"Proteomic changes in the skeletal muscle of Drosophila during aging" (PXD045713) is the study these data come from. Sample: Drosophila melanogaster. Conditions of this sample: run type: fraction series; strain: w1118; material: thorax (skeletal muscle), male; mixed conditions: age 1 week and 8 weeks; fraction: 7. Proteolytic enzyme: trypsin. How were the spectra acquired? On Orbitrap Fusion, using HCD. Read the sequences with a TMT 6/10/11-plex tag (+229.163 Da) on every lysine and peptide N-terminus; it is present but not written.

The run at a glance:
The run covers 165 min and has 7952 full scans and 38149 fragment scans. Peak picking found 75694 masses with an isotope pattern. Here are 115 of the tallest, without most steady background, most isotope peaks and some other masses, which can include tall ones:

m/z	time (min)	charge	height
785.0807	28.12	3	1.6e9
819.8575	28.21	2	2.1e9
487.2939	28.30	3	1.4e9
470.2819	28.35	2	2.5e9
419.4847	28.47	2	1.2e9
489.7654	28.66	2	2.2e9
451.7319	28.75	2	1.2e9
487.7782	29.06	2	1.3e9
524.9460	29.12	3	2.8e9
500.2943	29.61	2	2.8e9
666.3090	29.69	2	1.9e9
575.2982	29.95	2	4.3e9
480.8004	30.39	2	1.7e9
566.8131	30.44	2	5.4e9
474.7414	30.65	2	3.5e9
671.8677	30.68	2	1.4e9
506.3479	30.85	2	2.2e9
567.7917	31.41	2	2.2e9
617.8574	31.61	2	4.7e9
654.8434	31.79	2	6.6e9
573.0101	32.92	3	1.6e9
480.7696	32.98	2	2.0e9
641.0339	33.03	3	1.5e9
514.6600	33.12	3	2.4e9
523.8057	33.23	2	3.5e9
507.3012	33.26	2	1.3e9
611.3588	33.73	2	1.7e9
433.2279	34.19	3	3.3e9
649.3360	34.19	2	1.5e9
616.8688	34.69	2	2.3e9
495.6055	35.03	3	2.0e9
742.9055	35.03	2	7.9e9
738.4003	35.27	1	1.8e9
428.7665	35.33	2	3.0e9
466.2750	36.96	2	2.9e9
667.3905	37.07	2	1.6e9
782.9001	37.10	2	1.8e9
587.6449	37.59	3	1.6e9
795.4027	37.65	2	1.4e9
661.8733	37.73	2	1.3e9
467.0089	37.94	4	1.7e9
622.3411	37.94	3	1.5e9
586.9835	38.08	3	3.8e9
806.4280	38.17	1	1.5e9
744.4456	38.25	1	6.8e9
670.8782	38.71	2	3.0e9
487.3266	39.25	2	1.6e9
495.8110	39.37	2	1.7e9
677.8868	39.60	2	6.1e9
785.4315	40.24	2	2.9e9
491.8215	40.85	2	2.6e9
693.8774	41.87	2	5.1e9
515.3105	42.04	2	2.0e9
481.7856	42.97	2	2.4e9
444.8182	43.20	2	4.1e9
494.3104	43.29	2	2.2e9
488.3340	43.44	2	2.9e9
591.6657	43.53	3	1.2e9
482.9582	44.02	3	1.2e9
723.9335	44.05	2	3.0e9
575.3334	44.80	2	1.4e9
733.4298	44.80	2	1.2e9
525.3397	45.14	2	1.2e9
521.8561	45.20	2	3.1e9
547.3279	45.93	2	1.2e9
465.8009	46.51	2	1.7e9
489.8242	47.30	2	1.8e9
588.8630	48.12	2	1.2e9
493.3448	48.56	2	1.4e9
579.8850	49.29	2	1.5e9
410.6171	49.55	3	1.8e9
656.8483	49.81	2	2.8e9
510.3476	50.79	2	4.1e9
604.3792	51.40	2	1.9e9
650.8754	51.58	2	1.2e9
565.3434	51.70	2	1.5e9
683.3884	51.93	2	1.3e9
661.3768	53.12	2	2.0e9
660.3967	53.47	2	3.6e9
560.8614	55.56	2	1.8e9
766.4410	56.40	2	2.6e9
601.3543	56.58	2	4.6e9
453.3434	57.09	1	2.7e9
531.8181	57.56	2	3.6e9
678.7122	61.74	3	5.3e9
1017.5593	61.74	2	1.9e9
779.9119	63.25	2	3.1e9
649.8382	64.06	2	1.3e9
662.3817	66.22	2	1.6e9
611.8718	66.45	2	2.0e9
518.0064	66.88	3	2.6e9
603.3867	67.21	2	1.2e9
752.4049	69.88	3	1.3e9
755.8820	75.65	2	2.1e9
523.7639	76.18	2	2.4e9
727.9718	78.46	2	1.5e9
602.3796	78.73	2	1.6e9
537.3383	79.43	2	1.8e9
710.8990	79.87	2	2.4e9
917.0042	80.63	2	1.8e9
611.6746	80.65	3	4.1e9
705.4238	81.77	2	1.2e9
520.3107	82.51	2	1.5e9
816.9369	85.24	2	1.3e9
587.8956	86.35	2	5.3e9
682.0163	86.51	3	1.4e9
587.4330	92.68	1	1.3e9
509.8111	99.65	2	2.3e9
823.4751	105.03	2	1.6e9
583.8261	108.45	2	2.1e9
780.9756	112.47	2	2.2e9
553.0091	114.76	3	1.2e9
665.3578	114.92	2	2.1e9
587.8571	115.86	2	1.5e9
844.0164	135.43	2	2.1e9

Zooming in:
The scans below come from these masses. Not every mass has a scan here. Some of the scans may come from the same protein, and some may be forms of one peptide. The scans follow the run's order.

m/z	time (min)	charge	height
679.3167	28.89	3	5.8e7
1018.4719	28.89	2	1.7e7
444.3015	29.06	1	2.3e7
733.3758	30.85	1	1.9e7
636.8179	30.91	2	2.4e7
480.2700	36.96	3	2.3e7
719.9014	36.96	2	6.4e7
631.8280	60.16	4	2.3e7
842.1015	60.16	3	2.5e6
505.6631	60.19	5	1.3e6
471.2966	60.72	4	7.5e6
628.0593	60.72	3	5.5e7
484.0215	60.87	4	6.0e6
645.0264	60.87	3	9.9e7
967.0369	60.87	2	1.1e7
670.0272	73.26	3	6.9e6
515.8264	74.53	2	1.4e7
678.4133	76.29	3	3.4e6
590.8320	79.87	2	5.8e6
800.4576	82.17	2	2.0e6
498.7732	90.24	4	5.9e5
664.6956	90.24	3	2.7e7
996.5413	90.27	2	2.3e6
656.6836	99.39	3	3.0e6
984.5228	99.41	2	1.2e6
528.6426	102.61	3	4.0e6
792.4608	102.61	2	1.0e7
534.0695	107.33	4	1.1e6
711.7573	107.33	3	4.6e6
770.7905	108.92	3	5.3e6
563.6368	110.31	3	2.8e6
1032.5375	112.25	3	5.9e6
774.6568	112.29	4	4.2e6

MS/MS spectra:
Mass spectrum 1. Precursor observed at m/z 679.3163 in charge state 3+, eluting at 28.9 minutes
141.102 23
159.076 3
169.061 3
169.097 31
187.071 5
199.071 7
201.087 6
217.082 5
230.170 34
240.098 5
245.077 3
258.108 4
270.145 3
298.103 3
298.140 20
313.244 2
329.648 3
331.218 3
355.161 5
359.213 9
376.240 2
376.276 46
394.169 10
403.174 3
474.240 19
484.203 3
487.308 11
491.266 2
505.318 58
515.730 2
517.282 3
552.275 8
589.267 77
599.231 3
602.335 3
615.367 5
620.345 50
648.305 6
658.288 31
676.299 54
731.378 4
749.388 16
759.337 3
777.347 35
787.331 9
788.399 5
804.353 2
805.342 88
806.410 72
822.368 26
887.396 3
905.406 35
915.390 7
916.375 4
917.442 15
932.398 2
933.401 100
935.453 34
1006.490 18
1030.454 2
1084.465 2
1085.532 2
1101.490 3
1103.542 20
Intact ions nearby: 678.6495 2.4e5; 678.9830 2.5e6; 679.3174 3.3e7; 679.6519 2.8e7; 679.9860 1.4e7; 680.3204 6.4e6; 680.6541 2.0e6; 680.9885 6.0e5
Peak identities: {"y1+ +K": 376.276, "y2+ +E": 505.318, "y3+ +D": 620.345, "y4+ +E": 749.388, "y5+ +G": 806.410, "y6+ +E": 935.453, "y7+ +A": 1006.490, "y8+ +P": 1103.542, "y8++": 552.275, "b1+ +E": 359.213, "b2+ +D": 474.240, "b3+ +D": 589.267, "b4+ +S": 676.299, "b5+ +E": 805.342, "b6+ +Q": 933.401, "b7+ +P": 1030.454, "b8+ +A": 1101.490, "y2-H2O+": 487.308, "y3-H2O+": 602.335, "y4-H2O+": 731.378, "y5-H2O+": 788.399, "y6-H2O+": 917.442, "y8-H2O+": 1085.532, "b4-H2O+": 658.288, "b5-H2O+": 787.331, "b6-H2O+": 915.390, "b6-NH3+": 916.375, "b8-NH3+": 1084.465, "a1+": 331.218, "a4+": 648.305, "a5+": 777.347, "a6+": 905.406, "int PA-CO": 141.102, "int EG-CO": 159.076, "int EG-H2O": 169.061, "int PA": 169.097, "int EG": 187.071, "int SE-H2O": 199.071, "int AE": 201.087, "int SE": 217.082, "int EQ-H2O": 240.098, "int ED": 245.077, "int EQ": 258.108, "int PAE": 298.140, "int EQP": 355.161, "int PAEGE": 484.203, "int PAEGED": 599.231, "cleaved tag": 230.170}
Possible sequences: {"EDDSEQPAEGEDEK": "firm"}

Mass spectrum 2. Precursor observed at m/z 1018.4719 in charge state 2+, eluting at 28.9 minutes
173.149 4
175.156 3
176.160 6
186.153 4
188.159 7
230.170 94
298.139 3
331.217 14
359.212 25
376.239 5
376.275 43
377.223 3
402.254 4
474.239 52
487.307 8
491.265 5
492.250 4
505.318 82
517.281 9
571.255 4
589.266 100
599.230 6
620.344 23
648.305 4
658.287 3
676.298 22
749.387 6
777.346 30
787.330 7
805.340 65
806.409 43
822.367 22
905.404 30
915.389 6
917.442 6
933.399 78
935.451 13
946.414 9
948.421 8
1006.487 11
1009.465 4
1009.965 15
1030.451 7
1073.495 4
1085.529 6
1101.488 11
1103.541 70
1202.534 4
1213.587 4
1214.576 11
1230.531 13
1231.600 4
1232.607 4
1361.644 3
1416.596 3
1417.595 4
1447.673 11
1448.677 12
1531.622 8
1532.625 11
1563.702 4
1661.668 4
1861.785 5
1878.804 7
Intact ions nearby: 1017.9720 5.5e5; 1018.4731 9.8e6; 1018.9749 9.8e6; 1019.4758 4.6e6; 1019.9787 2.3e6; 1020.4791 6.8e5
Same neutral mass as scan 1, in a different charge state and at about the same time. Shared peaks include that scan's y1+, y2+, y3+, y4+, y5+, y6+, y7+ and y8+.
Peak identities: {"y1+ +K": 376.275, "y2+ +E": 505.318, "y3+ +D": 620.344, "y4+ +E": 749.387, "y5+ +G": 806.409, "y6+ +E": 935.451, "y7+ +A": 1006.487, "y8+ +P": 1103.541, "y9+ +Q": 1231.600, "y11+ +SE": 1447.673, "b1+ +E": 359.212, "b2+ +D": 474.239, "b3+ +D": 589.266, "b4+ +S": 676.298, "b5+ +E": 805.340, "b6+ +Q": 933.399, "b7+ +P": 1030.451, "b8+ +A": 1101.488, "b9+ +E": 1230.531, "b11+ +GE": 1416.596, "b12+ +D": 1531.622, "y2-H2O+": 487.307, "y6-H2O+": 917.442, "y8-H2O+": 1085.529, "y9-H2O+": 1213.587, "y9-NH3+": 1214.576, "b3-H2O+": 571.255, "b4-H2O+": 658.287, "b5-H2O+": 787.330, "b6-H2O+": 915.389, "a1+": 331.217, "a4+": 648.305, "a5+": 777.346, "a6+": 905.404, "a8+": 1073.495, "a9+": 1202.534, "precursor-H2O++": 1009.465, "precursor-NH3++": 1009.965, "int PAE": 298.139, "int PAEGED": 599.230, "cleaved tag": 230.170, "y9+ isotope": 1232.607, "b11+ isotope": 1417.595, "y11+ isotope": 1448.677, "b12+ isotope": 1532.625}
Possible sequences: {"EDDSEQPAEGEDEK": "firm"}

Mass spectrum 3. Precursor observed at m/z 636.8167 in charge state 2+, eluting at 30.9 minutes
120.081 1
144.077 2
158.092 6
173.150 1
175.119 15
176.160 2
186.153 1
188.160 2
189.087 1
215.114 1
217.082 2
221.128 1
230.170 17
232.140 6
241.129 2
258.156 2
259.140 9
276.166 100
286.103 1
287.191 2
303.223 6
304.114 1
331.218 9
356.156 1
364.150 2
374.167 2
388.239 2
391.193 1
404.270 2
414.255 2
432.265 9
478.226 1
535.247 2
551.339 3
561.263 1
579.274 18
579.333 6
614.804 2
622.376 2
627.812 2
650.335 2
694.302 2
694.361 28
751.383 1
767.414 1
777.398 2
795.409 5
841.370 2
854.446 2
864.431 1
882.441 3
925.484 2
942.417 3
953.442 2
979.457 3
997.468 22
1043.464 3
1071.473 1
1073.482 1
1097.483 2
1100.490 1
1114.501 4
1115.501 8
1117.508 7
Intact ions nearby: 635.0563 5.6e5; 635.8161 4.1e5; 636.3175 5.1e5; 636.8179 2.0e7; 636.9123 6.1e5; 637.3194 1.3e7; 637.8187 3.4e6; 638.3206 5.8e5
Peak identities: {"y1+ +R": 175.119, "y2+ +T": 276.166, "y3+ +D": 391.193, "y4+ +S": 478.226, "y5+ +T": 579.274, "y6+ +D": 694.302, "y7+ +F": 841.370, "y8+ +T": 942.417, "b1+ +T": 331.218, "b2+ +T": 432.265, "b3+ +F": 579.333, "b4+ +D": 694.361, "b5+ +T": 795.409, "b6+ +S": 882.441, "b7+ +D": 997.468, "y1-NH3+": 158.092, "y2-H2O+": 258.156, "y2-NH3+": 259.140, "y3-NH3+": 374.167, "y5-H2O+": 561.263, "b2-H2O+": 414.255, "b5-H2O+": 777.398, "b6-H2O+": 864.431, "b7-H2O+": 979.457, "a1+": 303.223, "a2+": 404.270, "a3+": 551.339, "a5+": 767.414, "a6+": 854.446, "precursor-H2O++": 627.812, "int TS": 189.087, "int DT": 217.082, "int DTS-H2O": 286.103, "int DTS": 304.114, "int TFD": 364.150, "F immonium": 120.081, "cleaved tag": 230.170}
Possible sequences: {"TTFDTSDTR": "firm"}

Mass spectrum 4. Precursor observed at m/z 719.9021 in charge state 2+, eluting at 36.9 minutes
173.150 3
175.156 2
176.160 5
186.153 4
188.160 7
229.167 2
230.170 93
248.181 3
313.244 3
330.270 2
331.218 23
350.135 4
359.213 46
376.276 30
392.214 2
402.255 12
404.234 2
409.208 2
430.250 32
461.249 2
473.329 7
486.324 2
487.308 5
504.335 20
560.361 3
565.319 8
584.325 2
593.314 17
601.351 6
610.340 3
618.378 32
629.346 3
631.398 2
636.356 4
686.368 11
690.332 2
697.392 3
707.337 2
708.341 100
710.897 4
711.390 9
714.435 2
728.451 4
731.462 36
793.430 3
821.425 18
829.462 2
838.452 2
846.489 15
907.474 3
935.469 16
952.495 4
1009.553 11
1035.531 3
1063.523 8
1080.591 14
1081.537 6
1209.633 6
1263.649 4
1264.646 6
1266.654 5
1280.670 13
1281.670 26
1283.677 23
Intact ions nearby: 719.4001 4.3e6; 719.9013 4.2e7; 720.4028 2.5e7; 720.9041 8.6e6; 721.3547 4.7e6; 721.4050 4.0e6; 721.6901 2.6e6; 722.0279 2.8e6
Peak identities: {"y1+ +K": 376.276, "y2+ +Q": 504.335, "y3+ +N": 618.378, "y4+ +I": 731.462, "y5+ +D": 846.489, "y6+ +Y": 1009.553, "y7+ +A": 1080.591, "b1+ +E": 359.213, "b2+ +A": 430.250, "b3+ +Y": 593.314, "b4+ +D": 708.341, "b5+ +I": 821.425, "b6+ +N": 935.469, "b7+ +Q": 1063.523, "y2-H2O+": 486.324, "y2-NH3+": 487.308, "y3-NH3+": 601.351, "y4-NH3+": 714.435, "y5-NH3+": 829.462, "b4-H2O+": 690.332, "a1+": 331.218, "a2+": 402.255, "a3+": 565.319, "a5+": 793.430, "a6+": 907.474, "a7+": 1035.531, "precursor-H2O++": 710.897, "precursor-NH3++": 711.390, "int AYD": 350.135, "cleaved tag": 230.170}
Possible sequences: {"EAYDINQK": "firm"}

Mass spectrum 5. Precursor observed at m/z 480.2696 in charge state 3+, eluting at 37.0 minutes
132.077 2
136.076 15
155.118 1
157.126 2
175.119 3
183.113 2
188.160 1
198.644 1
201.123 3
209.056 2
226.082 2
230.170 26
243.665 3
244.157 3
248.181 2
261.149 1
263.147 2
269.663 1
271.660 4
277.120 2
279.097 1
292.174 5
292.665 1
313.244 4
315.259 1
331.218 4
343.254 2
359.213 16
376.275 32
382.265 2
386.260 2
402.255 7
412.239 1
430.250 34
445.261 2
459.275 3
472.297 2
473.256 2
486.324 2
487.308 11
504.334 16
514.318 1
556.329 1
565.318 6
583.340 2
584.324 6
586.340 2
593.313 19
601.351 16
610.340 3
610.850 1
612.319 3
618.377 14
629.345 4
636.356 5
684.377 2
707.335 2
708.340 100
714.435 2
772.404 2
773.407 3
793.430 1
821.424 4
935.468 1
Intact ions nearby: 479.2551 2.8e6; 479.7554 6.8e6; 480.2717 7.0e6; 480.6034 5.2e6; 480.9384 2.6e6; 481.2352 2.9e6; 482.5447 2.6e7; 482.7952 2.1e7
The same neutral mass as scan 4, in a different charge state and at about the same time. The peaks in common include scan 4's b2+, b3+, b4+, b5+, b6+, y1+, y2+ and y3+.
Peak identities: {"y1+ +K": 376.275, "y2+ +Q": 504.334, "y3+ +N": 618.377, "b1+ +E": 359.213, "b2+ +A": 430.250, "b3+ +Y": 593.313, "b4+ +D": 708.340, "b5+ +I": 821.424, "b6+ +N": 935.468, "y2-H2O+": 486.324, "y2-NH3+": 487.308, "y2-NH3++": 244.157, "y3-NH3+": 601.351, "y4-NH3+": 714.435, "b2-H2O+": 412.239, "a1+": 331.218, "a2+": 402.255, "a3+": 565.318, "a5+": 793.430, "int YD": 279.097, "Y immonium": 136.076, "cleaved tag": 230.170}
Possible sequences: {"EAYDINQK": "firm"}

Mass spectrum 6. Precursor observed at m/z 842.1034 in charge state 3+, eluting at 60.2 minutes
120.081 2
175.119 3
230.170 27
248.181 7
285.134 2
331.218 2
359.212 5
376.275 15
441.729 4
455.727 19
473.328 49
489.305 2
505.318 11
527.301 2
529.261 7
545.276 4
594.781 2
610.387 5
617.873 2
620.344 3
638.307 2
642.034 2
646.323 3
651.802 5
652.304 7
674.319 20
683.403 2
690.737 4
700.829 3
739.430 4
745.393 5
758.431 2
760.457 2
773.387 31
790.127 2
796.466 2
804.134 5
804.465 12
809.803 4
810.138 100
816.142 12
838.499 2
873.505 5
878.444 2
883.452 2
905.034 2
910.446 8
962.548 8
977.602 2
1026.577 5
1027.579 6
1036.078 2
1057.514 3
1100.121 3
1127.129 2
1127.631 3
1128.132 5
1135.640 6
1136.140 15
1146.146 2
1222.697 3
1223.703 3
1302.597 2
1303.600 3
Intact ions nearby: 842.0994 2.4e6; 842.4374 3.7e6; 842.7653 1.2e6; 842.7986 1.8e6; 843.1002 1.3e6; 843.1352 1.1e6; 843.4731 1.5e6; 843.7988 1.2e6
Peak identities: {"y1+ +K": 376.275, "y2+ +P": 473.328, "y3+ +H": 610.387, "y4+ +E": 739.430, "y5+ +V": 838.499, "y7+ +ST": 1026.577, "y9+ +PV": 1222.697, "b1+ +E": 359.212, "b3+ +GE": 545.276, "b4+ +E": 674.319, "b5+ +V": 773.387, "b6+ +H": 910.446, "b6++": 455.727, "b7+ +F": 1057.514, "b7++": 529.261, "b8++ +M": 594.781, "b9+ +N": 1302.597, "b9++": 651.802, "a1+": 331.218, "a4+": 646.323, "a5+": 745.393, "F immonium": 120.081, "cleaved tag": 230.170, "b9++ isotope": 652.304, "y7+ isotope": 1027.579, "y9+ isotope": 1223.703, "b9+ isotope": 1303.600}
Possible sequences: {"EGEEVHFMNPVSTVEHPK": "firm"}

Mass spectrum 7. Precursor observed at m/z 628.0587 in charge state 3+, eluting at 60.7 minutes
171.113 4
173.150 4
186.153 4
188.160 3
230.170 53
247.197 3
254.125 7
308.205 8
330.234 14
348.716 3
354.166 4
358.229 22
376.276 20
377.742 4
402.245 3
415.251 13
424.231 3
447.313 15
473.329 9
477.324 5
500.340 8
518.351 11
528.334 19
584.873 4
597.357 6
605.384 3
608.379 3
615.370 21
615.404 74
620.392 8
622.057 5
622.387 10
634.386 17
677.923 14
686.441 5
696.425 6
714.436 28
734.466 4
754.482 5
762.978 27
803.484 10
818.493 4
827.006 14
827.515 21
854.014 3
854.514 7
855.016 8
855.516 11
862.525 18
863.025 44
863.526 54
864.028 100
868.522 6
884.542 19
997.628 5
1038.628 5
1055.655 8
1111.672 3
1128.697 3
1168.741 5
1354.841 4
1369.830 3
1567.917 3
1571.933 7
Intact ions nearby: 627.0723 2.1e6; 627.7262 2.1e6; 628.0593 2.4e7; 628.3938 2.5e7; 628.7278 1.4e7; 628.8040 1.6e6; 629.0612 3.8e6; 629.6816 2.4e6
Peak identities: {"y1+ +K": 376.276, "y2+ +A": 447.313, "y3+ +A": 518.351, "y4+ +P": 615.404, "y4++": 308.205, "y8+": 1055.655, "y9+ +I": 1168.741, "y9++": 584.873, "y11+ +SV": 1354.841, "y11++": 677.923, "y12++ +I": 734.466, "y13++ +G": 762.978, "b1+ +Q": 358.229, "b2+ +G": 415.251, "b3+ +I": 528.334, "b4+ +S": 615.370, "b5+ +V": 714.436, "b6+ +I": 827.515, "b7+ +G": 884.542, "b8+ +L": 997.628, "b9+ +N": 1111.672, "b10++ +R": 634.386, "y5-NH3+": 754.482, "y5-NH3++": 377.742, "y6-NH3+": 868.522, "y8-NH3+": 1038.628, "b4-H2O+": 597.357, "b5-H2O+": 696.425, "a1+": 330.234, "a3+": 500.340, "a5+": 686.441, "precursor-H2O+++": 622.057, "precursor-NH3+++": 622.387, "int GI": 171.113, "cleaved tag": 230.170}
Possible sequences: {"QGISVIGLNRPAAK": "firm"}

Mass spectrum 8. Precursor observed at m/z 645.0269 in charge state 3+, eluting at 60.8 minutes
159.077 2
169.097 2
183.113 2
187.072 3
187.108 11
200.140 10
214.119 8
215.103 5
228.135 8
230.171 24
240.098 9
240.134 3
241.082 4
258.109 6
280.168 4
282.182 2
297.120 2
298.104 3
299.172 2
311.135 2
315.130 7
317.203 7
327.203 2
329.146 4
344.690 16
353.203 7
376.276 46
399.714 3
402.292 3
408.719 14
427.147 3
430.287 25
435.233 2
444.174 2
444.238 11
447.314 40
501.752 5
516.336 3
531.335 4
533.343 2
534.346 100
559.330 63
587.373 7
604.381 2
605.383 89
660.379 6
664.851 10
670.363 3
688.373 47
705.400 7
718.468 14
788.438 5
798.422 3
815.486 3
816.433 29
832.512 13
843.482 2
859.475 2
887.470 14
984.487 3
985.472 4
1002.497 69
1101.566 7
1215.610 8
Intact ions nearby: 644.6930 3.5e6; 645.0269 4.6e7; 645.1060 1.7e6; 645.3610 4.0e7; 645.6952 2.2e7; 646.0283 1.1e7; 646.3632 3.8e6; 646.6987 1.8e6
Peak identities: {"y1+ +K": 376.276, "y2+ +A": 447.314, "y3+ +S": 534.346, "y4+ +A": 605.383, "y5+ +L": 718.468, "y6+ +N": 832.512, "b1+ +S": 317.203, "b2+ +L": 430.287, "b3+ +E": 559.330, "b4+ +E": 688.373, "b5+ +Q": 816.433, "b6+ +A": 887.470, "b7+ +D": 1002.497, "b8+ +V": 1101.566, "b9+ +N": 1215.610, "y3-H2O+": 516.336, "y4-H2O+": 587.373, "y6-NH3+": 815.486, "b4-H2O+": 670.363, "b5-H2O+": 798.422, "b7-H2O+": 984.487, "b7-NH3+": 985.472, "a2+": 402.292, "a3+": 531.335, "a4+": 660.379, "a5+": 788.438, "a6+": 859.475, "int AS": 159.077, "int AD": 187.072, "int DV-CO": 187.108, "int NL-CO": 200.140, "int VN": 214.119, "int DV": 215.103, "int NL": 228.135, "int EQ-H2O": 240.098, "int EQ": 258.109, "int NLA": 299.172, "int EQA-H2O": 311.135, "int QAD": 315.130, "int VNL": 327.203, "int EQA": 329.146, "int EQAD": 444.174, "cleaved tag": 230.171}
Possible sequences: {"SLEEQADVNLASAK": "firm"}

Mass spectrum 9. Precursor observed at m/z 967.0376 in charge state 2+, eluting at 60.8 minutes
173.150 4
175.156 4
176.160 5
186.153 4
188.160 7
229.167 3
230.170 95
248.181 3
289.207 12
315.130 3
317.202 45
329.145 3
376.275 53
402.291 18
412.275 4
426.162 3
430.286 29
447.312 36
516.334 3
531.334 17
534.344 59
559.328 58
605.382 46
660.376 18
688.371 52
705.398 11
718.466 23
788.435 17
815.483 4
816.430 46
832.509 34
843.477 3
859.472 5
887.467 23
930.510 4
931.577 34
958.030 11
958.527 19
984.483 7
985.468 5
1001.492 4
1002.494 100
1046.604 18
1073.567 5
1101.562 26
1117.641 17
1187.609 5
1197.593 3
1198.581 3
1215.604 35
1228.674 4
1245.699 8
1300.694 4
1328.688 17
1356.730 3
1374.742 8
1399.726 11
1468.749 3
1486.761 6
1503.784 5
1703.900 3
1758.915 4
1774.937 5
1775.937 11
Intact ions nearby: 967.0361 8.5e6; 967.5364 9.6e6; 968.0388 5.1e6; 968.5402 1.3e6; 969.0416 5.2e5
The same neutral mass as scan 8, in a different charge state and at about the same time. Recurring here: scan 8's b8+, b9+, y1+, y2+, y3+, y4+, y5+ and y6+.
Peak identities: {"y1+ +K": 376.275, "y2+ +A": 447.312, "y3+ +S": 534.344, "y4+ +A": 605.382, "y5+ +L": 718.466, "y6+ +N": 832.509, "y7+ +V": 931.577, "y8+ +D": 1046.604, "y9+ +A": 1117.641, "y10+ +Q": 1245.699, "y11+ +E": 1374.742, "y12+ +E": 1503.784, "b1+ +S": 317.202, "b2+ +L": 430.286, "b3+ +E": 559.328, "b4+ +E": 688.371, "b5+ +Q": 816.430, "b6+ +A": 887.467, "b7+ +D": 1002.494, "b8+ +V": 1101.562, "b9+ +N": 1215.604, "b10+ +L": 1328.688, "b11+ +A": 1399.726, "b12+ +S": 1486.761, "y3-H2O+": 516.334, "y6-NH3+": 815.483, "y10-NH3+": 1228.674, "y11-H2O+": 1356.730, "b2-H2O+": 412.275, "b7-H2O+": 984.483, "b7-NH3+": 985.468, "b9-H2O+": 1197.593, "b9-NH3+": 1198.581, "b12-H2O+": 1468.749, "a1+": 289.207, "a2+": 402.291, "a3+": 531.334, "a4+": 660.376, "a5+": 788.435, "a6+": 859.472, "a8+": 1073.567, "a9+": 1187.609, "a10+": 1300.694, "precursor-H2O++": 958.030, "precursor-NH3++": 958.527, "int QAD": 315.130, "int EQA": 329.145, "cleaved tag": 230.170}
Possible sequences: {"SLEEQADVNLASAK": "firm"}

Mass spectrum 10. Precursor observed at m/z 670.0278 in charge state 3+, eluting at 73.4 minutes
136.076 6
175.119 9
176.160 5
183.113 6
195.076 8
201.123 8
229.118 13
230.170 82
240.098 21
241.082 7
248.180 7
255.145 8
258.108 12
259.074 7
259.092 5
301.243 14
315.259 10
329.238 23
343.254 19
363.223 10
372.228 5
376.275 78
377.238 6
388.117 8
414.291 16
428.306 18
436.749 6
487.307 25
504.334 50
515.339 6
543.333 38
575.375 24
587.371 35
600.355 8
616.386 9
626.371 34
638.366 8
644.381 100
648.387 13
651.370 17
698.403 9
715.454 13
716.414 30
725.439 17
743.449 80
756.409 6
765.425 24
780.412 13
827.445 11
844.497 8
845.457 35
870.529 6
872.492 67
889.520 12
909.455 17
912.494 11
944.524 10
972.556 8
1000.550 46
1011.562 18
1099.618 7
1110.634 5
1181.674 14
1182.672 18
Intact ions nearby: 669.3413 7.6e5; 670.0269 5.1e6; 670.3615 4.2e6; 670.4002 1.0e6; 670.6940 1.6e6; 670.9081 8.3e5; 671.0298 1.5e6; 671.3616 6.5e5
Peak identities: {"y1+ +K": 376.275, "y2+ +Q": 504.334, "y3+ +M(ox)": 651.370, "y4+ +E": 780.412, "y5+ +E": 909.455, "b1+ +I": 343.254, "b2+ +A": 414.291, "b3+ +E": 543.333, "b4+ +T": 644.381, "b5+ +V": 743.449, "b6+ +E": 872.492, "b7+ +Q": 1000.550, "b8+ +V": 1099.618, "y2-NH3+": 487.307, "y3-CH4SO+": 587.371, "y4-CH4SO+": 716.414, "y5-CH4SO+": 845.457, "y6-CH4SO+": 944.524, "b4-H2O+": 626.371, "b5-H2O+": 725.439, "a1+": 315.259, "a3+": 515.339, "a4+": 616.386, "a5+": 715.454, "a6+": 844.497, "a7+": 972.556, "int TV-H2O": 183.113, "int TV": 201.123, "int VE": 229.118, "int EQ-H2O": 240.098, "int EE-H2O": 241.082, "int EQ": 258.108, "int EE": 259.092, "cleaved tag": 230.170}
Possible sequences: {"IAETVEQVEEM(ox)QK": "firm"}
Probable second peptide in the scan: VVFPPTPTPR (2+), giving y1+ 175.119, b2+ 428.306, b3+ 575.375, y7+ 765.425, b6+ 870.529, y8+ 912.494, y9+ 1011.562

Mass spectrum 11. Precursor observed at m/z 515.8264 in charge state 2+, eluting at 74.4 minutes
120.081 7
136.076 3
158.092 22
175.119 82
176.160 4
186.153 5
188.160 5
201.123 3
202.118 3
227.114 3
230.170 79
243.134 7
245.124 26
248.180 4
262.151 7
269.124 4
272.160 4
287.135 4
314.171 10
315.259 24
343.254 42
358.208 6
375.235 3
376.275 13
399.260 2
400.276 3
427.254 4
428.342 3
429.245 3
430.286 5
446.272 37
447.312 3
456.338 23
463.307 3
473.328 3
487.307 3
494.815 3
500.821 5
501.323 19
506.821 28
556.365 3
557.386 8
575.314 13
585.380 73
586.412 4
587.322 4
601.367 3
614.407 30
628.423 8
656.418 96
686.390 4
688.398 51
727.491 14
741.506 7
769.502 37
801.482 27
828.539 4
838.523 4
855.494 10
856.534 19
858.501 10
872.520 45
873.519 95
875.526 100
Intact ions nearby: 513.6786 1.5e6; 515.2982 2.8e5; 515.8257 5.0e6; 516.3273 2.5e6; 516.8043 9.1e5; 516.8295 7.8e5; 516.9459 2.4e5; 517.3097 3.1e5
Peak identities: {"y1+ +R": 175.119, "y2+ +S": 262.151, "y3+ +I": 375.235, "y4+ +A": 446.272, "y5+ +E": 575.314, "y6+ +I": 688.398, "b1+ +L": 343.254, "b2+ +I": 456.338, "b3+ +E": 585.380, "b4+ +A": 656.418, "b5+ +I": 769.502, "b6+ +S": 856.534, "y1-NH3+": 158.092, "y2-NH3+": 245.124, "y3-NH3+": 358.208, "y4-NH3+": 429.245, "b6-H2O+": 838.523, "a1+": 315.259, "a2+": 428.342, "a3+": 557.386, "a4+": 628.423, "a5+": 741.506, "a6+": 828.539, "precursor-H2O++": 506.821, "int IS": 201.123, "int IE": 243.134, "int AIS": 272.160, "int IEA": 314.171, "int IEAI": 427.254, "cleaved tag": 230.170}
Possible sequences: {"LIEAISR": "fair", "LLEALSR": "speculative"}
These differ only by I and L, which have the same mass.

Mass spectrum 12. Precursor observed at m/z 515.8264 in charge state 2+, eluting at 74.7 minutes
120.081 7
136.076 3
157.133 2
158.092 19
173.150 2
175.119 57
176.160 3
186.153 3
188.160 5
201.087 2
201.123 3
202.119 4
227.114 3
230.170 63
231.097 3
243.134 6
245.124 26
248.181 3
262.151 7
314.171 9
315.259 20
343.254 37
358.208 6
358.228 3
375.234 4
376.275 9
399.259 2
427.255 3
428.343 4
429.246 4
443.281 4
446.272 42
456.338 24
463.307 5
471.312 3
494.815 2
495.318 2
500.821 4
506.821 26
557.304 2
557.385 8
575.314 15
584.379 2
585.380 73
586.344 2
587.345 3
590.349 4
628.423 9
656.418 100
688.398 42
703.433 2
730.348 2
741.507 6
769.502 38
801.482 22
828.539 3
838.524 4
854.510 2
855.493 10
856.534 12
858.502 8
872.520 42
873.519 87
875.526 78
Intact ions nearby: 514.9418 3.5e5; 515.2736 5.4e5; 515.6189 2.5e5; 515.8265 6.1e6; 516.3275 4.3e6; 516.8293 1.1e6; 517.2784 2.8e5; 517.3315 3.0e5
Peak identities: {"y1+ +R": 175.119, "y2+ +S": 262.151, "y3+ +I": 375.234, "y4+ +A": 446.272, "y5+ +E": 575.314, "y6+ +I": 688.398, "b1+ +L": 343.254, "b2+ +I": 456.338, "b3+ +E": 585.380, "b4+ +A": 656.418, "b5+ +I": 769.502, "b6+ +S": 856.534, "y1-NH3+": 158.092, "y2-NH3+": 245.124, "y3-NH3+": 358.208, "y4-NH3+": 429.246, "y5-H2O+": 557.304, "b6-H2O+": 838.524, "a1+": 315.259, "a2+": 428.343, "a3+": 557.385, "a4+": 628.423, "a5+": 741.507, "a6+": 828.539, "precursor-H2O++": 506.821, "int EA": 201.087, "int IS": 201.123, "int IE": 243.134, "int IEA": 314.171, "int IEAI": 427.255, "cleaved tag": 230.170}
Possible sequences: {"LIEAISR": "fair", "LLEALSR": "speculative"}
These differ only by I and L, which have the same mass.

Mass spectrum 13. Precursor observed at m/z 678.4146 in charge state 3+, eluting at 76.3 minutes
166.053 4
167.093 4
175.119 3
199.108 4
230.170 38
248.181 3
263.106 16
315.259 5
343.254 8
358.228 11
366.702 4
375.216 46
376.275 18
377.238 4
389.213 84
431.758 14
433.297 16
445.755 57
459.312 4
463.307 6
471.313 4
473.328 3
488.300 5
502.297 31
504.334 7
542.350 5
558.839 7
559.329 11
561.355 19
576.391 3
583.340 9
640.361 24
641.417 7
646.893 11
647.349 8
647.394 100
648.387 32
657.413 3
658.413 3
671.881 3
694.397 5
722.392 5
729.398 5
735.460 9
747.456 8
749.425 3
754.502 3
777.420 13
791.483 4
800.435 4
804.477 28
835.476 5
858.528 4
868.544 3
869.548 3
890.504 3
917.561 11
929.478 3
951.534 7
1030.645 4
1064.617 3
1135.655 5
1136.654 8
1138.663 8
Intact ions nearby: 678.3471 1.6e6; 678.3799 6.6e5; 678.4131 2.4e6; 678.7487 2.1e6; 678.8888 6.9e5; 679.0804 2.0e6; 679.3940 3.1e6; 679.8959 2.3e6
Peak identities: {"y1+ +K": 376.275, "y2+ +G": 433.297, "y3+ +A": 504.334, "y4+ +G": 561.355, "y5+ +S": 648.387, "y6+ +V": 747.456, "y7+ +G": 804.477, "y8+ +I": 917.561, "y9+ +L": 1030.645, "b1+ +Q": 358.228, "b3+ +PQ": 583.340, "b4+ +G": 640.361, "b5+ +H": 777.420, "b5++": 389.213, "b6+ +L": 890.504, "b6++": 445.755, "b7++ +L": 502.297, "b8++ +L": 558.839, "a5+": 749.425, "cleaved tag": 230.170}
Possible sequences: {"QPQGHLLLIGVSGAGK": "firm"}

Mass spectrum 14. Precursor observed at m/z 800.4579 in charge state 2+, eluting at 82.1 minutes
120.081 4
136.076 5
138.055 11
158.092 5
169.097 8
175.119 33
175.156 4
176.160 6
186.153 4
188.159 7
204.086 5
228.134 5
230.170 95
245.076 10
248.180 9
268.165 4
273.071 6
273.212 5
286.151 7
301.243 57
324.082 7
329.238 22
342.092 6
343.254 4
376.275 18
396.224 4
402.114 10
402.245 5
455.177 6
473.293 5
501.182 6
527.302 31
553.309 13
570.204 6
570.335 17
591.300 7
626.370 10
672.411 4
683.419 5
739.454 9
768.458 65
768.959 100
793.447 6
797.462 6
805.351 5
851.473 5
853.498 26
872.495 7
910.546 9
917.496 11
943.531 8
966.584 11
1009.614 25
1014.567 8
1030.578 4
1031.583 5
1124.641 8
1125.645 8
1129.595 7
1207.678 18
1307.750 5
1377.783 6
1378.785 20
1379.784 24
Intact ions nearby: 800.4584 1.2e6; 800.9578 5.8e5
Peak identities: {"y1+ +R": 175.119, "y3+ +VQ": 402.245, "y5+ +PA": 570.335, "y6+ +I": 683.419, "y7+ +N": 797.462, "y8+ +L": 910.546, "y9+ +V": 1009.614, "y10+ +D": 1124.641, "b1+ +V": 329.238, "b3+ +M(ox)D": 591.300, "b6+ +VLN": 917.496, "b7+ +I": 1030.578, "y1-NH3+": 158.092, "y2-NH3+": 286.151, "y5-NH3+": 553.309, "y11-CH4SO+": 1207.678, "b3-CH4SO+": 527.302, "b4-CH4SO+": 626.370, "b5-CH4SO+": 739.454, "b6-CH4SO+": 853.498, "b7-CH4SO+": 966.584, "a1+": 301.243, "precursor-CH4SO++": 768.458, "int PAV": 268.165, "int NIPA": 396.224, "cleaved tag": 230.170, "precursor-CH4SO++ isotope": 768.959, "b7+ isotope": 1031.583, "y10+ isotope": 1125.645}
Possible sequences: {"VM(ox)DVLNIPAVQR": "firm"}

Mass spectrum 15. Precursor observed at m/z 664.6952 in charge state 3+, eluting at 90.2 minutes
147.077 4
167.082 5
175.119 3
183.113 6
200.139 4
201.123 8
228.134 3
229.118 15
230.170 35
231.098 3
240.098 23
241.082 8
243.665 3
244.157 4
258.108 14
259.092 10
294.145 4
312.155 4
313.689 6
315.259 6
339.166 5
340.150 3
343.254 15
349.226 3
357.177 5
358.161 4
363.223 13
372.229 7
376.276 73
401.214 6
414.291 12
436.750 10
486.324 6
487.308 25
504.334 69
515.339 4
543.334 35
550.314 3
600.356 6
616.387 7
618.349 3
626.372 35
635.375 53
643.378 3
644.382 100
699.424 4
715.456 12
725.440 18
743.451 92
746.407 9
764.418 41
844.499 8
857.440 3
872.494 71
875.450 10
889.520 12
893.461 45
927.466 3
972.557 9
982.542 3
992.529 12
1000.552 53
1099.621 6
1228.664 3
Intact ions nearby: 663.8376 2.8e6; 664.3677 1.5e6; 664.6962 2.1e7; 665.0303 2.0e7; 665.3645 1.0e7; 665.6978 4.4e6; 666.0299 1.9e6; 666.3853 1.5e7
Relative to scan 10, the neutral mass is about 16.00 Da lighter. Shared peaks include scan 10's b3+, b4+, b5+, b6+, b7+, b8+, y1+ and y2+. Moved by the same mass: scan 10's y3+ to 635.375, y4+ to 764.418, y5+ to 893.461.
Peak identities: {"y1+ +K": 376.276, "y2+ +Q": 504.334, "y3+ +M": 635.375, "y4+ +E": 764.418, "y5+ +E": 893.461, "y6+ +V": 992.529, "b1+ +I": 343.254, "b2+ +A": 414.291, "b3+ +E": 543.334, "b4+ +T": 644.382, "b5+ +V": 743.451, "b6+ +E": 872.494, "b7+ +Q": 1000.552, "b8+ +V": 1099.621, "b9+ +E": 1228.664, "y2-H2O+": 486.324, "y2-NH3+": 487.308, "y2-NH3++": 244.157, "y3-NH3+": 618.349, "y4-H2O+": 746.407, "y5-H2O+": 875.450, "b4-H2O+": 626.372, "b5-H2O+": 725.440, "b7-H2O+": 982.542, "a1+": 315.259, "a3+": 515.339, "a4+": 616.387, "a5+": 715.456, "a6+": 844.499, "a7+": 972.557, "int TV-H2O": 183.113, "int QV-CO": 200.139, "int TV": 201.123, "int QV": 228.134, "int VE": 229.118, "int ET": 231.098, "int EQ-H2O": 240.098, "int EE-H2O": 241.082, "int EQ": 258.108, "int EE": 259.092, "int VEQ-H2O": 339.166, "int VEE-H2O": 340.150, "int VEQ": 357.177, "int VEE": 358.161, "cleaved tag": 230.170}
Possible sequences: {"IAETVEQVEEMQK": "firm"}

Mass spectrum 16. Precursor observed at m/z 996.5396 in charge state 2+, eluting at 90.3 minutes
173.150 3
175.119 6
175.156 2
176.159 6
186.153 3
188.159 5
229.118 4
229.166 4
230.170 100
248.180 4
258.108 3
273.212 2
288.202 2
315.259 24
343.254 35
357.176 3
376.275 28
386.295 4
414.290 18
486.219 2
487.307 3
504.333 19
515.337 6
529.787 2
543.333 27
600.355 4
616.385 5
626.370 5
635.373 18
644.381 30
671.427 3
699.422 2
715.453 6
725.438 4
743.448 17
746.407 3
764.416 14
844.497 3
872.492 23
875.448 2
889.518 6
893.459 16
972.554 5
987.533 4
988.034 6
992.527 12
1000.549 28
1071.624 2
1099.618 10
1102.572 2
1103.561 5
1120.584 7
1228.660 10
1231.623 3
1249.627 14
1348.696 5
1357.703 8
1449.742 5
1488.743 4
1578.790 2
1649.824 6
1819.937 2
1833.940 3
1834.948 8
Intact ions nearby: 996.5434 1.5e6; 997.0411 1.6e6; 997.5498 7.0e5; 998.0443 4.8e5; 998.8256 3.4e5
Same neutral mass as scan 15, at another charge and at about the same time. Recurring here: scan 15's b8+, b9+, y1+, y2+, y3+, y4+, y5+ and y6+.
Peak identities: {"y1+ +K": 376.275, "y2+ +Q": 504.333, "y3+ +M": 635.373, "y4+ +E": 764.416, "y5+ +E": 893.459, "y6+ +V": 992.527, "y7+ +Q": 1120.584, "y8+ +E": 1249.627, "y9+ +V": 1348.696, "y10+ +T": 1449.742, "y11+ +E": 1578.790, "y12+ +A": 1649.824, "b1+ +I": 343.254, "b2+ +A": 414.290, "b3+ +E": 543.333, "b4+ +T": 644.381, "b5+ +V": 743.448, "b6+ +E": 872.492, "b7+ +Q": 1000.549, "b8+ +V": 1099.618, "b9+ +E": 1228.660, "b10+ +E": 1357.703, "b11+ +M": 1488.743, "y2-NH3+": 487.307, "y4-H2O+": 746.407, "y5-H2O+": 875.448, "y7-H2O+": 1102.572, "y7-NH3+": 1103.561, "y8-H2O+": 1231.623, "b4-H2O+": 626.370, "b5-H2O+": 725.438, "a1+": 315.259, "a2+": 386.295, "a3+": 515.337, "a4+": 616.385, "a5+": 715.453, "a6+": 844.497, "a7+": 972.554, "a8+": 1071.624, "precursor-H2O++": 987.533, "precursor-NH3++": 988.034, "int VE": 229.118, "int EQ": 258.108, "int VEQ": 357.176, "int EQVE": 486.219, "cleaved tag": 230.170}
Possible sequences: {"IAETVEQVEEMQK": "firm"}

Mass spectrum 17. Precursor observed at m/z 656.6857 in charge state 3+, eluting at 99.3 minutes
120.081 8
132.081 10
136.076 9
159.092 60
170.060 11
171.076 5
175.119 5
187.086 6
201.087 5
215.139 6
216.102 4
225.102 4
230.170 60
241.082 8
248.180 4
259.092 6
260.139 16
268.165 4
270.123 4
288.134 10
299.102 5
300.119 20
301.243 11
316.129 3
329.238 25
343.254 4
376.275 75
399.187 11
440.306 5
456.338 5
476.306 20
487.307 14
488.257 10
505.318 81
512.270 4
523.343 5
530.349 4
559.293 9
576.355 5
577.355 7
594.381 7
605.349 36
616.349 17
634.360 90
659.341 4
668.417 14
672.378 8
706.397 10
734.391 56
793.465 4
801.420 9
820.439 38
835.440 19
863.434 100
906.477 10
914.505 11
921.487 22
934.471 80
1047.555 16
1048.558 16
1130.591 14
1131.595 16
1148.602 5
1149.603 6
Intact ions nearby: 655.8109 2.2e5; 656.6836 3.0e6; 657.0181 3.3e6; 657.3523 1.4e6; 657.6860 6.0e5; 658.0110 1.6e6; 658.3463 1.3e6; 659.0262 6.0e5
Peak identities: {"y1+ +K": 376.275, "y2+ +E": 505.318, "y3+ +E": 634.360, "y4+ +W": 820.439, "y5+ +T": 921.487, "b1+ +V": 329.238, "b2+ +F": 476.306, "b3+ +E": 605.349, "b4+ +E": 734.391, "b5+ +E": 863.434, "b6+ +A": 934.471, "b7+ +L": 1047.555, "b8+ +T": 1148.602, "y2-H2O+": 487.307, "y3-H2O+": 616.349, "b8-H2O+": 1130.591, "a1+": 301.243, "a3+": 577.355, "a4+": 706.397, "a5+": 835.440, "a6+": 906.477, "int EA": 201.087, "int LT": 215.139, "int EE-H2O": 241.082, "int EE": 259.092, "int TW-CO": 260.139, "int TW-H2O": 270.123, "int TW": 288.134, "int WE": 316.129, "F immonium": 120.081, "W immonium": 159.092, "cleaved tag": 230.170, "b7+ isotope": 1048.558, "b8-H2O+ isotope": 1131.595, "b8+ isotope": 1149.603}
Possible sequences: {"VFEEEALTWEEK": "firm"}

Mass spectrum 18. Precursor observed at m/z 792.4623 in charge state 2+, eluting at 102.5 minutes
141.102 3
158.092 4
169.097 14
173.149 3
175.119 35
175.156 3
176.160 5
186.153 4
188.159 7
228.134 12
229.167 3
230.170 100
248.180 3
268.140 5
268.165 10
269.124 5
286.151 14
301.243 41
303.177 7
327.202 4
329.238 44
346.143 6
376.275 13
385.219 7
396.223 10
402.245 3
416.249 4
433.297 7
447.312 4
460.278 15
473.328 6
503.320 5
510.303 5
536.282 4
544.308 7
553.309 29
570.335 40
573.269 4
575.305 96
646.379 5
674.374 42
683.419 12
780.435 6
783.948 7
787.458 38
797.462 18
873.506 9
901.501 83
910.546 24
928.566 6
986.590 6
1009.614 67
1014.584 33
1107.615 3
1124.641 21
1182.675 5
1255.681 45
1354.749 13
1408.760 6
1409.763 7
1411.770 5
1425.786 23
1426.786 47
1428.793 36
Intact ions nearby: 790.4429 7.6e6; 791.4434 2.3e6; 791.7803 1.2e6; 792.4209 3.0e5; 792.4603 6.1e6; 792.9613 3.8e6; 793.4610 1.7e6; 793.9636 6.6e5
Relative to scan 14, this peptide measures about 15.99 Da lighter. Shared peaks include that scan's y1+, y3+, y5+, y6+, y7+, y8+, y9+ and y10+. Shifted by that mass: that scan's b3+ to 575.305, b6+ to 901.501, b7+ to 1014.584.
Peak identities: {"y1+ +R": 175.119, "y2+ +Q": 303.177, "y3+ +V": 402.245, "y5+ +PA": 570.335, "y6+ +I": 683.419, "y7+ +N": 797.462, "y8+ +L": 910.546, "y9+ +V": 1009.614, "y10+ +D": 1124.641, "y11+ +M": 1255.681, "b1+ +V": 329.238, "b2+ +M": 460.278, "b3+ +D": 575.305, "b4+ +V": 674.374, "b5+ +L": 787.458, "b6+ +N": 901.501, "b7+ +I": 1014.584, "b9+ +PA": 1182.675, "y1-NH3+": 158.092, "y2-NH3+": 286.151, "y3-NH3+": 385.219, "y5-NH3+": 553.309, "y7-NH3+": 780.435, "y10-NH3+": 1107.615, "a1+": 301.243, "a4+": 646.379, "a6+": 873.506, "a7+": 986.590, "precursor-NH3++": 783.948, "int PA-CO": 141.102, "int PA": 169.097, "int LN": 228.134, "int PAV": 268.165, "int VLN": 327.202, "int MDV": 346.143, "int NIPA": 396.223, "cleaved tag": 230.170}
Possible sequences: {"VMDVLNIPAVQR": "firm"}

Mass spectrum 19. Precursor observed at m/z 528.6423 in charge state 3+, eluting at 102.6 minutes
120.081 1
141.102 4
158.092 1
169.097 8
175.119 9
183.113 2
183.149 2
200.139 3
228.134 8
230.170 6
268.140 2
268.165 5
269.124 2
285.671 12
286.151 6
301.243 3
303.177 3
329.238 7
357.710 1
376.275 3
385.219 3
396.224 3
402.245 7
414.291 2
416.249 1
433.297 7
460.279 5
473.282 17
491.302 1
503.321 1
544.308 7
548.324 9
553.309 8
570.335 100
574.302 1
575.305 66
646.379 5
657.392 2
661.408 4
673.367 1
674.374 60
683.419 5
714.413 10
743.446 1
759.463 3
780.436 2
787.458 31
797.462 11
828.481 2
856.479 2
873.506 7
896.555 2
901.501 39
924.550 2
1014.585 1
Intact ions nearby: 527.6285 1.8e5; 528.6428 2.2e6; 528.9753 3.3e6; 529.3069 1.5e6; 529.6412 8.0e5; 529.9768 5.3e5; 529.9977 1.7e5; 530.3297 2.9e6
Same neutral mass as scan 18, at another charge and at about the same time. Recurring here: that scan's b6+, b7+, y1+, y2+, y3+, y5+, y6+ and y7+.
Peak identities: {"y1+ +R": 175.119, "y2+ +Q": 303.177, "y3+ +V": 402.245, "y4+ +A": 473.282, "y5+ +P": 570.335, "y5++": 285.671, "y6+ +I": 683.419, "y7+ +N": 797.462, "b1+ +V": 329.238, "b2+ +M": 460.279, "b3+ +D": 575.305, "b4+ +V": 674.374, "b5+ +L": 787.458, "b6+ +N": 901.501, "b7+ +I": 1014.585, "y1-NH3+": 158.092, "y2-NH3+": 286.151, "y3-NH3+": 385.219, "y5-NH3+": 553.309, "y7-NH3+": 780.436, "a1+": 301.243, "a4+": 646.379, "a5+": 759.463, "a6+": 873.506, "int PA-CO": 141.102, "int PA": 169.097, "int LN-CO": 200.139, "int LN": 228.134, "int PAV": 268.165, "int NIPA": 396.224, "cleaved tag": 230.170}
Possible sequences: {"VMDVLNIPAVQR": "firm"}

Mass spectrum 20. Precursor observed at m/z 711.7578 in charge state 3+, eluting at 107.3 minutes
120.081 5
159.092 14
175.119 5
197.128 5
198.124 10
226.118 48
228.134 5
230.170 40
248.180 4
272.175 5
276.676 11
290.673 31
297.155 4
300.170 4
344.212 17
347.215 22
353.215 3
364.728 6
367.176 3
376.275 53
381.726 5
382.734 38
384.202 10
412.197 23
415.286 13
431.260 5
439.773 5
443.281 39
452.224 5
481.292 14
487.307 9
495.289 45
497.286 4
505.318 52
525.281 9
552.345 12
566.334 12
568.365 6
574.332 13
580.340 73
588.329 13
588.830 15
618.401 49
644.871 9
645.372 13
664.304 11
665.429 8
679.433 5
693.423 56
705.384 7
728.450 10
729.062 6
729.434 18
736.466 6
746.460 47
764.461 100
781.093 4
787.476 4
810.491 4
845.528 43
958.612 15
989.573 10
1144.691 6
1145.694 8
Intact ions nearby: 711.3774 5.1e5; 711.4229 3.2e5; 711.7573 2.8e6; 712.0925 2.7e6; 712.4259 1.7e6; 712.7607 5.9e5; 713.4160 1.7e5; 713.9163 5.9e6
Peak identities: {"y1+ +K": 376.275, "y2+ +E": 505.318, "y3+ +L": 618.401, "y4+ +Q": 746.460, "y5+ +V": 845.528, "y6+ +L": 958.612, "y7+ +W": 1144.691, "b1+ +N": 344.212, "b2+ +V": 443.281, "b3+ +H": 580.340, "b3++": 290.673, "b4+ +L": 693.423, "b4++": 347.215, "b5+ +A": 764.461, "b5++": 382.734, "b6++ +P": 431.260, "b7+ +Q": 989.573, "b7++": 495.289, "b8++ +W": 588.329, "b9++ +L": 644.871, "y2-H2O+": 487.307, "y4-H2O+": 728.450, "y4-NH3+": 729.434, "y4-H2O++": 364.728, "a2+": 415.286, "a3+": 552.345, "a4+": 665.429, "a5+": 736.466, "int PQ-CO": 198.124, "int PQ": 226.118, "int VQ": 228.134, "int WL-CO": 272.175, "int APQ": 297.155, "int WL": 300.170, "int PQW": 412.197, "int PQWL": 525.281, "W immonium": 159.092, "cleaved tag": 230.170, "b8++ isotope": 588.830, "b9++ isotope": 645.372, "y7+ isotope": 1145.694}
Possible sequences: {"NVHLAPQWLVQLEK": "firm"}

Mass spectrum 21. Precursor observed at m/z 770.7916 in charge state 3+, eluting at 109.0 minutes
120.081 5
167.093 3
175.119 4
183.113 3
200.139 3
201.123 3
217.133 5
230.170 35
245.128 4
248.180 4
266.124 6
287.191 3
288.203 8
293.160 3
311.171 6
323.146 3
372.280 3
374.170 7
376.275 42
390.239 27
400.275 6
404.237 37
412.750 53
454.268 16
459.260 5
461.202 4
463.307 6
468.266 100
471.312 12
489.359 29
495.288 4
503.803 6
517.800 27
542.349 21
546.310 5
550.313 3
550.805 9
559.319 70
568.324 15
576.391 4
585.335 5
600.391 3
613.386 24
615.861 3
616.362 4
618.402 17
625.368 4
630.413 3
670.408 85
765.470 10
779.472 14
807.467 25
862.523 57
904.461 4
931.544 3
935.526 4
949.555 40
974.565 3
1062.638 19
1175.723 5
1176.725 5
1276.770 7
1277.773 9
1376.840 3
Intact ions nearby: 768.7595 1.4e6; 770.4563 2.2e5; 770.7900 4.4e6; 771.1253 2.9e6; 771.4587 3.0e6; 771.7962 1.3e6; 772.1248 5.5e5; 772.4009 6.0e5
Peak identities: {"y1+ +K": 376.275, "y2+ +L": 489.359, "y3+ +E": 618.402, "y4+ +F": 765.470, "y5+ +P": 862.523, "y6+ +S": 949.555, "y7+ +I": 1062.638, "y8+ +I": 1175.723, "y9+ +T": 1276.770, "b1+ +G": 287.191, "b2+ +L": 400.275, "b3+ +A": 471.312, "b4+ +A": 542.349, "b5+ +A": 613.386, "b6+ +G": 670.408, "b7+ +H": 807.467, "b7++": 404.237, "b8+ +Q": 935.526, "b8++": 468.266, "b9++ +V": 517.800, "b10++ +T": 568.324, "y3-H2O+": 600.391, "y6-H2O+": 931.544, "b8-H2O++": 459.260, "b10-H2O++": 559.319, "b11-H2O++": 615.861, "a2+": 372.280, "a7+": 779.472, "int VT-H2O": 183.113, "int VT": 201.123, "int PF-CO": 217.133, "int PF": 245.128, "int HQ": 266.124, "int GHQ": 323.146, "int PFE": 374.170, "int SPFE": 461.202, "F immonium": 120.081, "cleaved tag": 230.170, "b11-H2O++ isotope": 616.362, "y8+ isotope": 1176.725, "y9+ isotope": 1277.773}
Possible sequences: {"GLAAAGHQVTIISPFELK": "firm"}

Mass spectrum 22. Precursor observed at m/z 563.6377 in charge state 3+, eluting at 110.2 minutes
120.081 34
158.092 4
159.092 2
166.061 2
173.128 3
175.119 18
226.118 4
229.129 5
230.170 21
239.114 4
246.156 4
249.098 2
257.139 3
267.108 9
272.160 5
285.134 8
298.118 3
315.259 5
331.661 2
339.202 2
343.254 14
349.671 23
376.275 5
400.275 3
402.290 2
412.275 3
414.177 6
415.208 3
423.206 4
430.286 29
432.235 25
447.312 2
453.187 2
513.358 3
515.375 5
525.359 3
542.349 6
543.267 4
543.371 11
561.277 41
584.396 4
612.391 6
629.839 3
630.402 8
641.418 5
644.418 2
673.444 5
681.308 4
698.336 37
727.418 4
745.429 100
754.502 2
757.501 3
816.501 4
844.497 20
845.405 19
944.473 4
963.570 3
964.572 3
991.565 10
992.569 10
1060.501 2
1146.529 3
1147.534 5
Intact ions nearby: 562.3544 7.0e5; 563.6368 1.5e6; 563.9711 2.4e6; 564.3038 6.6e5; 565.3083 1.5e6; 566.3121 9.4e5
Peak identities: {"y1+ +R": 175.119, "y2+ +A": 246.156, "y3+ +W": 432.235, "y4+ +E": 561.277, "y5+ +H": 698.336, "y5++": 349.671, "y6+ +F": 845.405, "y6++": 423.206, "y7+ +V": 944.473, "y9+ +SD": 1146.529, "b1+ +L": 343.254, "b2+ +S": 430.286, "b3+ +I": 543.371, "b4+ +S": 630.402, "b5+ +D": 745.429, "b6+ +V": 844.497, "b7+ +F": 991.565, "y1-NH3+": 158.092, "y2-NH3+": 229.129, "y3-NH3+": 415.208, "y4-H2O+": 543.267, "y5-NH3+": 681.308, "b2-H2O+": 412.275, "b3-H2O+": 525.359, "b4-H2O+": 612.391, "b5-H2O+": 727.418, "a1+": 315.259, "a2+": 402.290, "a3+": 515.375, "a6+": 816.501, "a7+": 963.570, "int HE-CO": 239.114, "int HE-H2O": 249.098, "int FH-CO": 257.139, "int HE": 267.108, "int FH": 285.134, "int FHE": 414.177, "int HEW": 453.187, "F immonium": 120.081, "W immonium": 159.092, "cleaved tag": 230.170, "a7+ isotope": 964.572, "b7+ isotope": 992.569}
Possible sequences: {"LSISDVFHEWAR": "firm"}

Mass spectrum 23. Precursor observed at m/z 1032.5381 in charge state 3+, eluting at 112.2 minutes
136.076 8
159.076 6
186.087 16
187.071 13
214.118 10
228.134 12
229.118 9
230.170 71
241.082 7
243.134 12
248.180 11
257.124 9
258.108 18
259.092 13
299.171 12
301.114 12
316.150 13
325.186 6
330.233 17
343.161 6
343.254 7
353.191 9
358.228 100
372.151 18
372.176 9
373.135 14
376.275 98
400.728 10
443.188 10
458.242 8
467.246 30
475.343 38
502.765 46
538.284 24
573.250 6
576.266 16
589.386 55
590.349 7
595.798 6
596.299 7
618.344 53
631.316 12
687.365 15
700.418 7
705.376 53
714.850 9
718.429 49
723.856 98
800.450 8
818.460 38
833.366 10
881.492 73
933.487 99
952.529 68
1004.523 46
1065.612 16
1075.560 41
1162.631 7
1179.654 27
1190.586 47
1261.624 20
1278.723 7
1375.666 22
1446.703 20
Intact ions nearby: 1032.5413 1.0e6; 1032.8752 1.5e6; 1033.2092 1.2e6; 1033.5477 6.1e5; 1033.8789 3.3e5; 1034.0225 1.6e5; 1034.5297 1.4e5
Peak identities: {"y1+ +K": 376.275, "y2+ +V": 475.343, "y3+ +N": 589.386, "y4+ +E": 718.429, "y5+ +Y": 881.492, "y6+ +A": 952.529, "y7+ +L": 1065.612, "y8+ +N": 1179.654, "y9+ +V": 1278.723, "b1+ +Q": 358.228, "b3+ +PY": 618.344, "b4+ +S": 705.376, "b5+ +L": 818.460, "b6+ +D": 933.487, "b7+ +A": 1004.523, "b8+ +A": 1075.560, "b9+ +D": 1190.586, "b10+ +A": 1261.624, "b11+ +N": 1375.666, "b12+ +A": 1446.703, "y4-H2O+": 700.418, "y8-NH3+": 1162.631, "b4-H2O+": 687.365, "b5-H2O+": 800.450, "a1+": 330.233, "a3+": 590.349, "int DA-CO": 159.076, "int AN": 186.087, "int DA": 187.071, "int VN": 214.118, "int NL": 228.134, "int LD": 229.118, "int EE-H2O": 241.082, "int IE": 243.134, "int ANA": 257.124, "int DAA": 258.108, "int EE": 259.092, "int NAI": 299.171, "int DAN": 301.114, "int SLD": 316.150, "int EVN": 343.161, "int ADAN": 372.151, "int IEE": 372.176, "int DAAD": 373.135, "int PYSLD": 576.266, "Y immonium": 136.076, "cleaved tag": 230.170}
Possible sequences: {"QPYSLDAADANAIEEVNLAYENVK": "firm"}

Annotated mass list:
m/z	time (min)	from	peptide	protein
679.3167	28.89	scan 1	EDDSEQPAEGEDEK	Dhc64C
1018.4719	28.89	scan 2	EDDSEQPAEGEDEK	Dhc64C
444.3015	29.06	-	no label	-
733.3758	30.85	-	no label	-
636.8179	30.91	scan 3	TTFDTSDTR	Dhc64C
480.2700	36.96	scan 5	EAYDINQK	Dhc64C
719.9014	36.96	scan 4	EAYDINQK	Dhc64C
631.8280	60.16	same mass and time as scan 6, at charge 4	EGEEVHFMNPVSTVEHPK	Dhc64C
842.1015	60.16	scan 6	EGEEVHFMNPVSTVEHPK	Dhc64C
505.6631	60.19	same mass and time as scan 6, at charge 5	EGEEVHFMNPVSTVEHPK	Dhc64C
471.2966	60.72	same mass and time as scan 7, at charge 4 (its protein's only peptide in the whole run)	QGISVIGLNRPAAK	SD19268p (A1Z934) (rests on one peptide)
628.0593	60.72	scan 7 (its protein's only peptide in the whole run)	QGISVIGLNRPAAK	SD19268p (A1Z934) (rests on one peptide)
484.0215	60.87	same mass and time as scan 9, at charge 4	SLEEQADVNLASAK	Dhc64C
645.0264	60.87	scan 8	SLEEQADVNLASAK	Dhc64C
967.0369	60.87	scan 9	SLEEQADVNLASAK	Dhc64C
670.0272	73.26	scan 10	IAETVEQVEEM(ox)QK	Dhc64C
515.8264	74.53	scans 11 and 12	LIEAISR (I or L uncertain)	Dhc64C
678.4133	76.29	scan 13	QPQGHLLLIGVSGAGK	Dhc64C
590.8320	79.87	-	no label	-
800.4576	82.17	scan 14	VM(ox)DVLNIPAVQR	Dhc64C
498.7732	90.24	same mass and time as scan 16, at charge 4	IAETVEQVEEMQK	Dhc64C
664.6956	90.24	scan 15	IAETVEQVEEMQK	Dhc64C
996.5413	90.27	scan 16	IAETVEQVEEMQK	Dhc64C
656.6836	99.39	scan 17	VFEEEALTWEEK	Dhc64C
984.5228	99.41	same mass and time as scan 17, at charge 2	VFEEEALTWEEK	Dhc64C
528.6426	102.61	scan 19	VMDVLNIPAVQR	Dhc64C
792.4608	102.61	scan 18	VMDVLNIPAVQR	Dhc64C
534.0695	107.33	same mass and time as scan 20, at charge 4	NVHLAPQWLVQLEK	Dhc64C
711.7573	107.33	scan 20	NVHLAPQWLVQLEK	Dhc64C
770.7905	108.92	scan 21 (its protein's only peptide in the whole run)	GLAAAGHQVTIISPFELK	Ugt302C1 (rests on one peptide)
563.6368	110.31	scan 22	LSISDVFHEWAR	Dhc64C
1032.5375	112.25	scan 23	QPYSLDAADANAIEEVNLAYENVK	Dhc64C
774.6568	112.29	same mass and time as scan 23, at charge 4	QPYSLDAADANAIEEVNLAYENVK	Dhc64C

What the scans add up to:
- Scans 1, 2, 3, 4, 5, 6, 8, 9, 10, 11, 12, 13, 14, 15, 16, 17, 18, 19, 20, 22 and 23: 13 peptides of Dynein heavy chain, cytoplasmic (Dhc64C, P37276). These scans cover residues 82-95, 380-386, 502-525, 687-698, 1081-1089, 1505-1516, 1578-1589, 1670-1687, 2913-2928, 3193-3205, 3404-3417, 3762-3769 and 4082-4095 of its 4639 residues.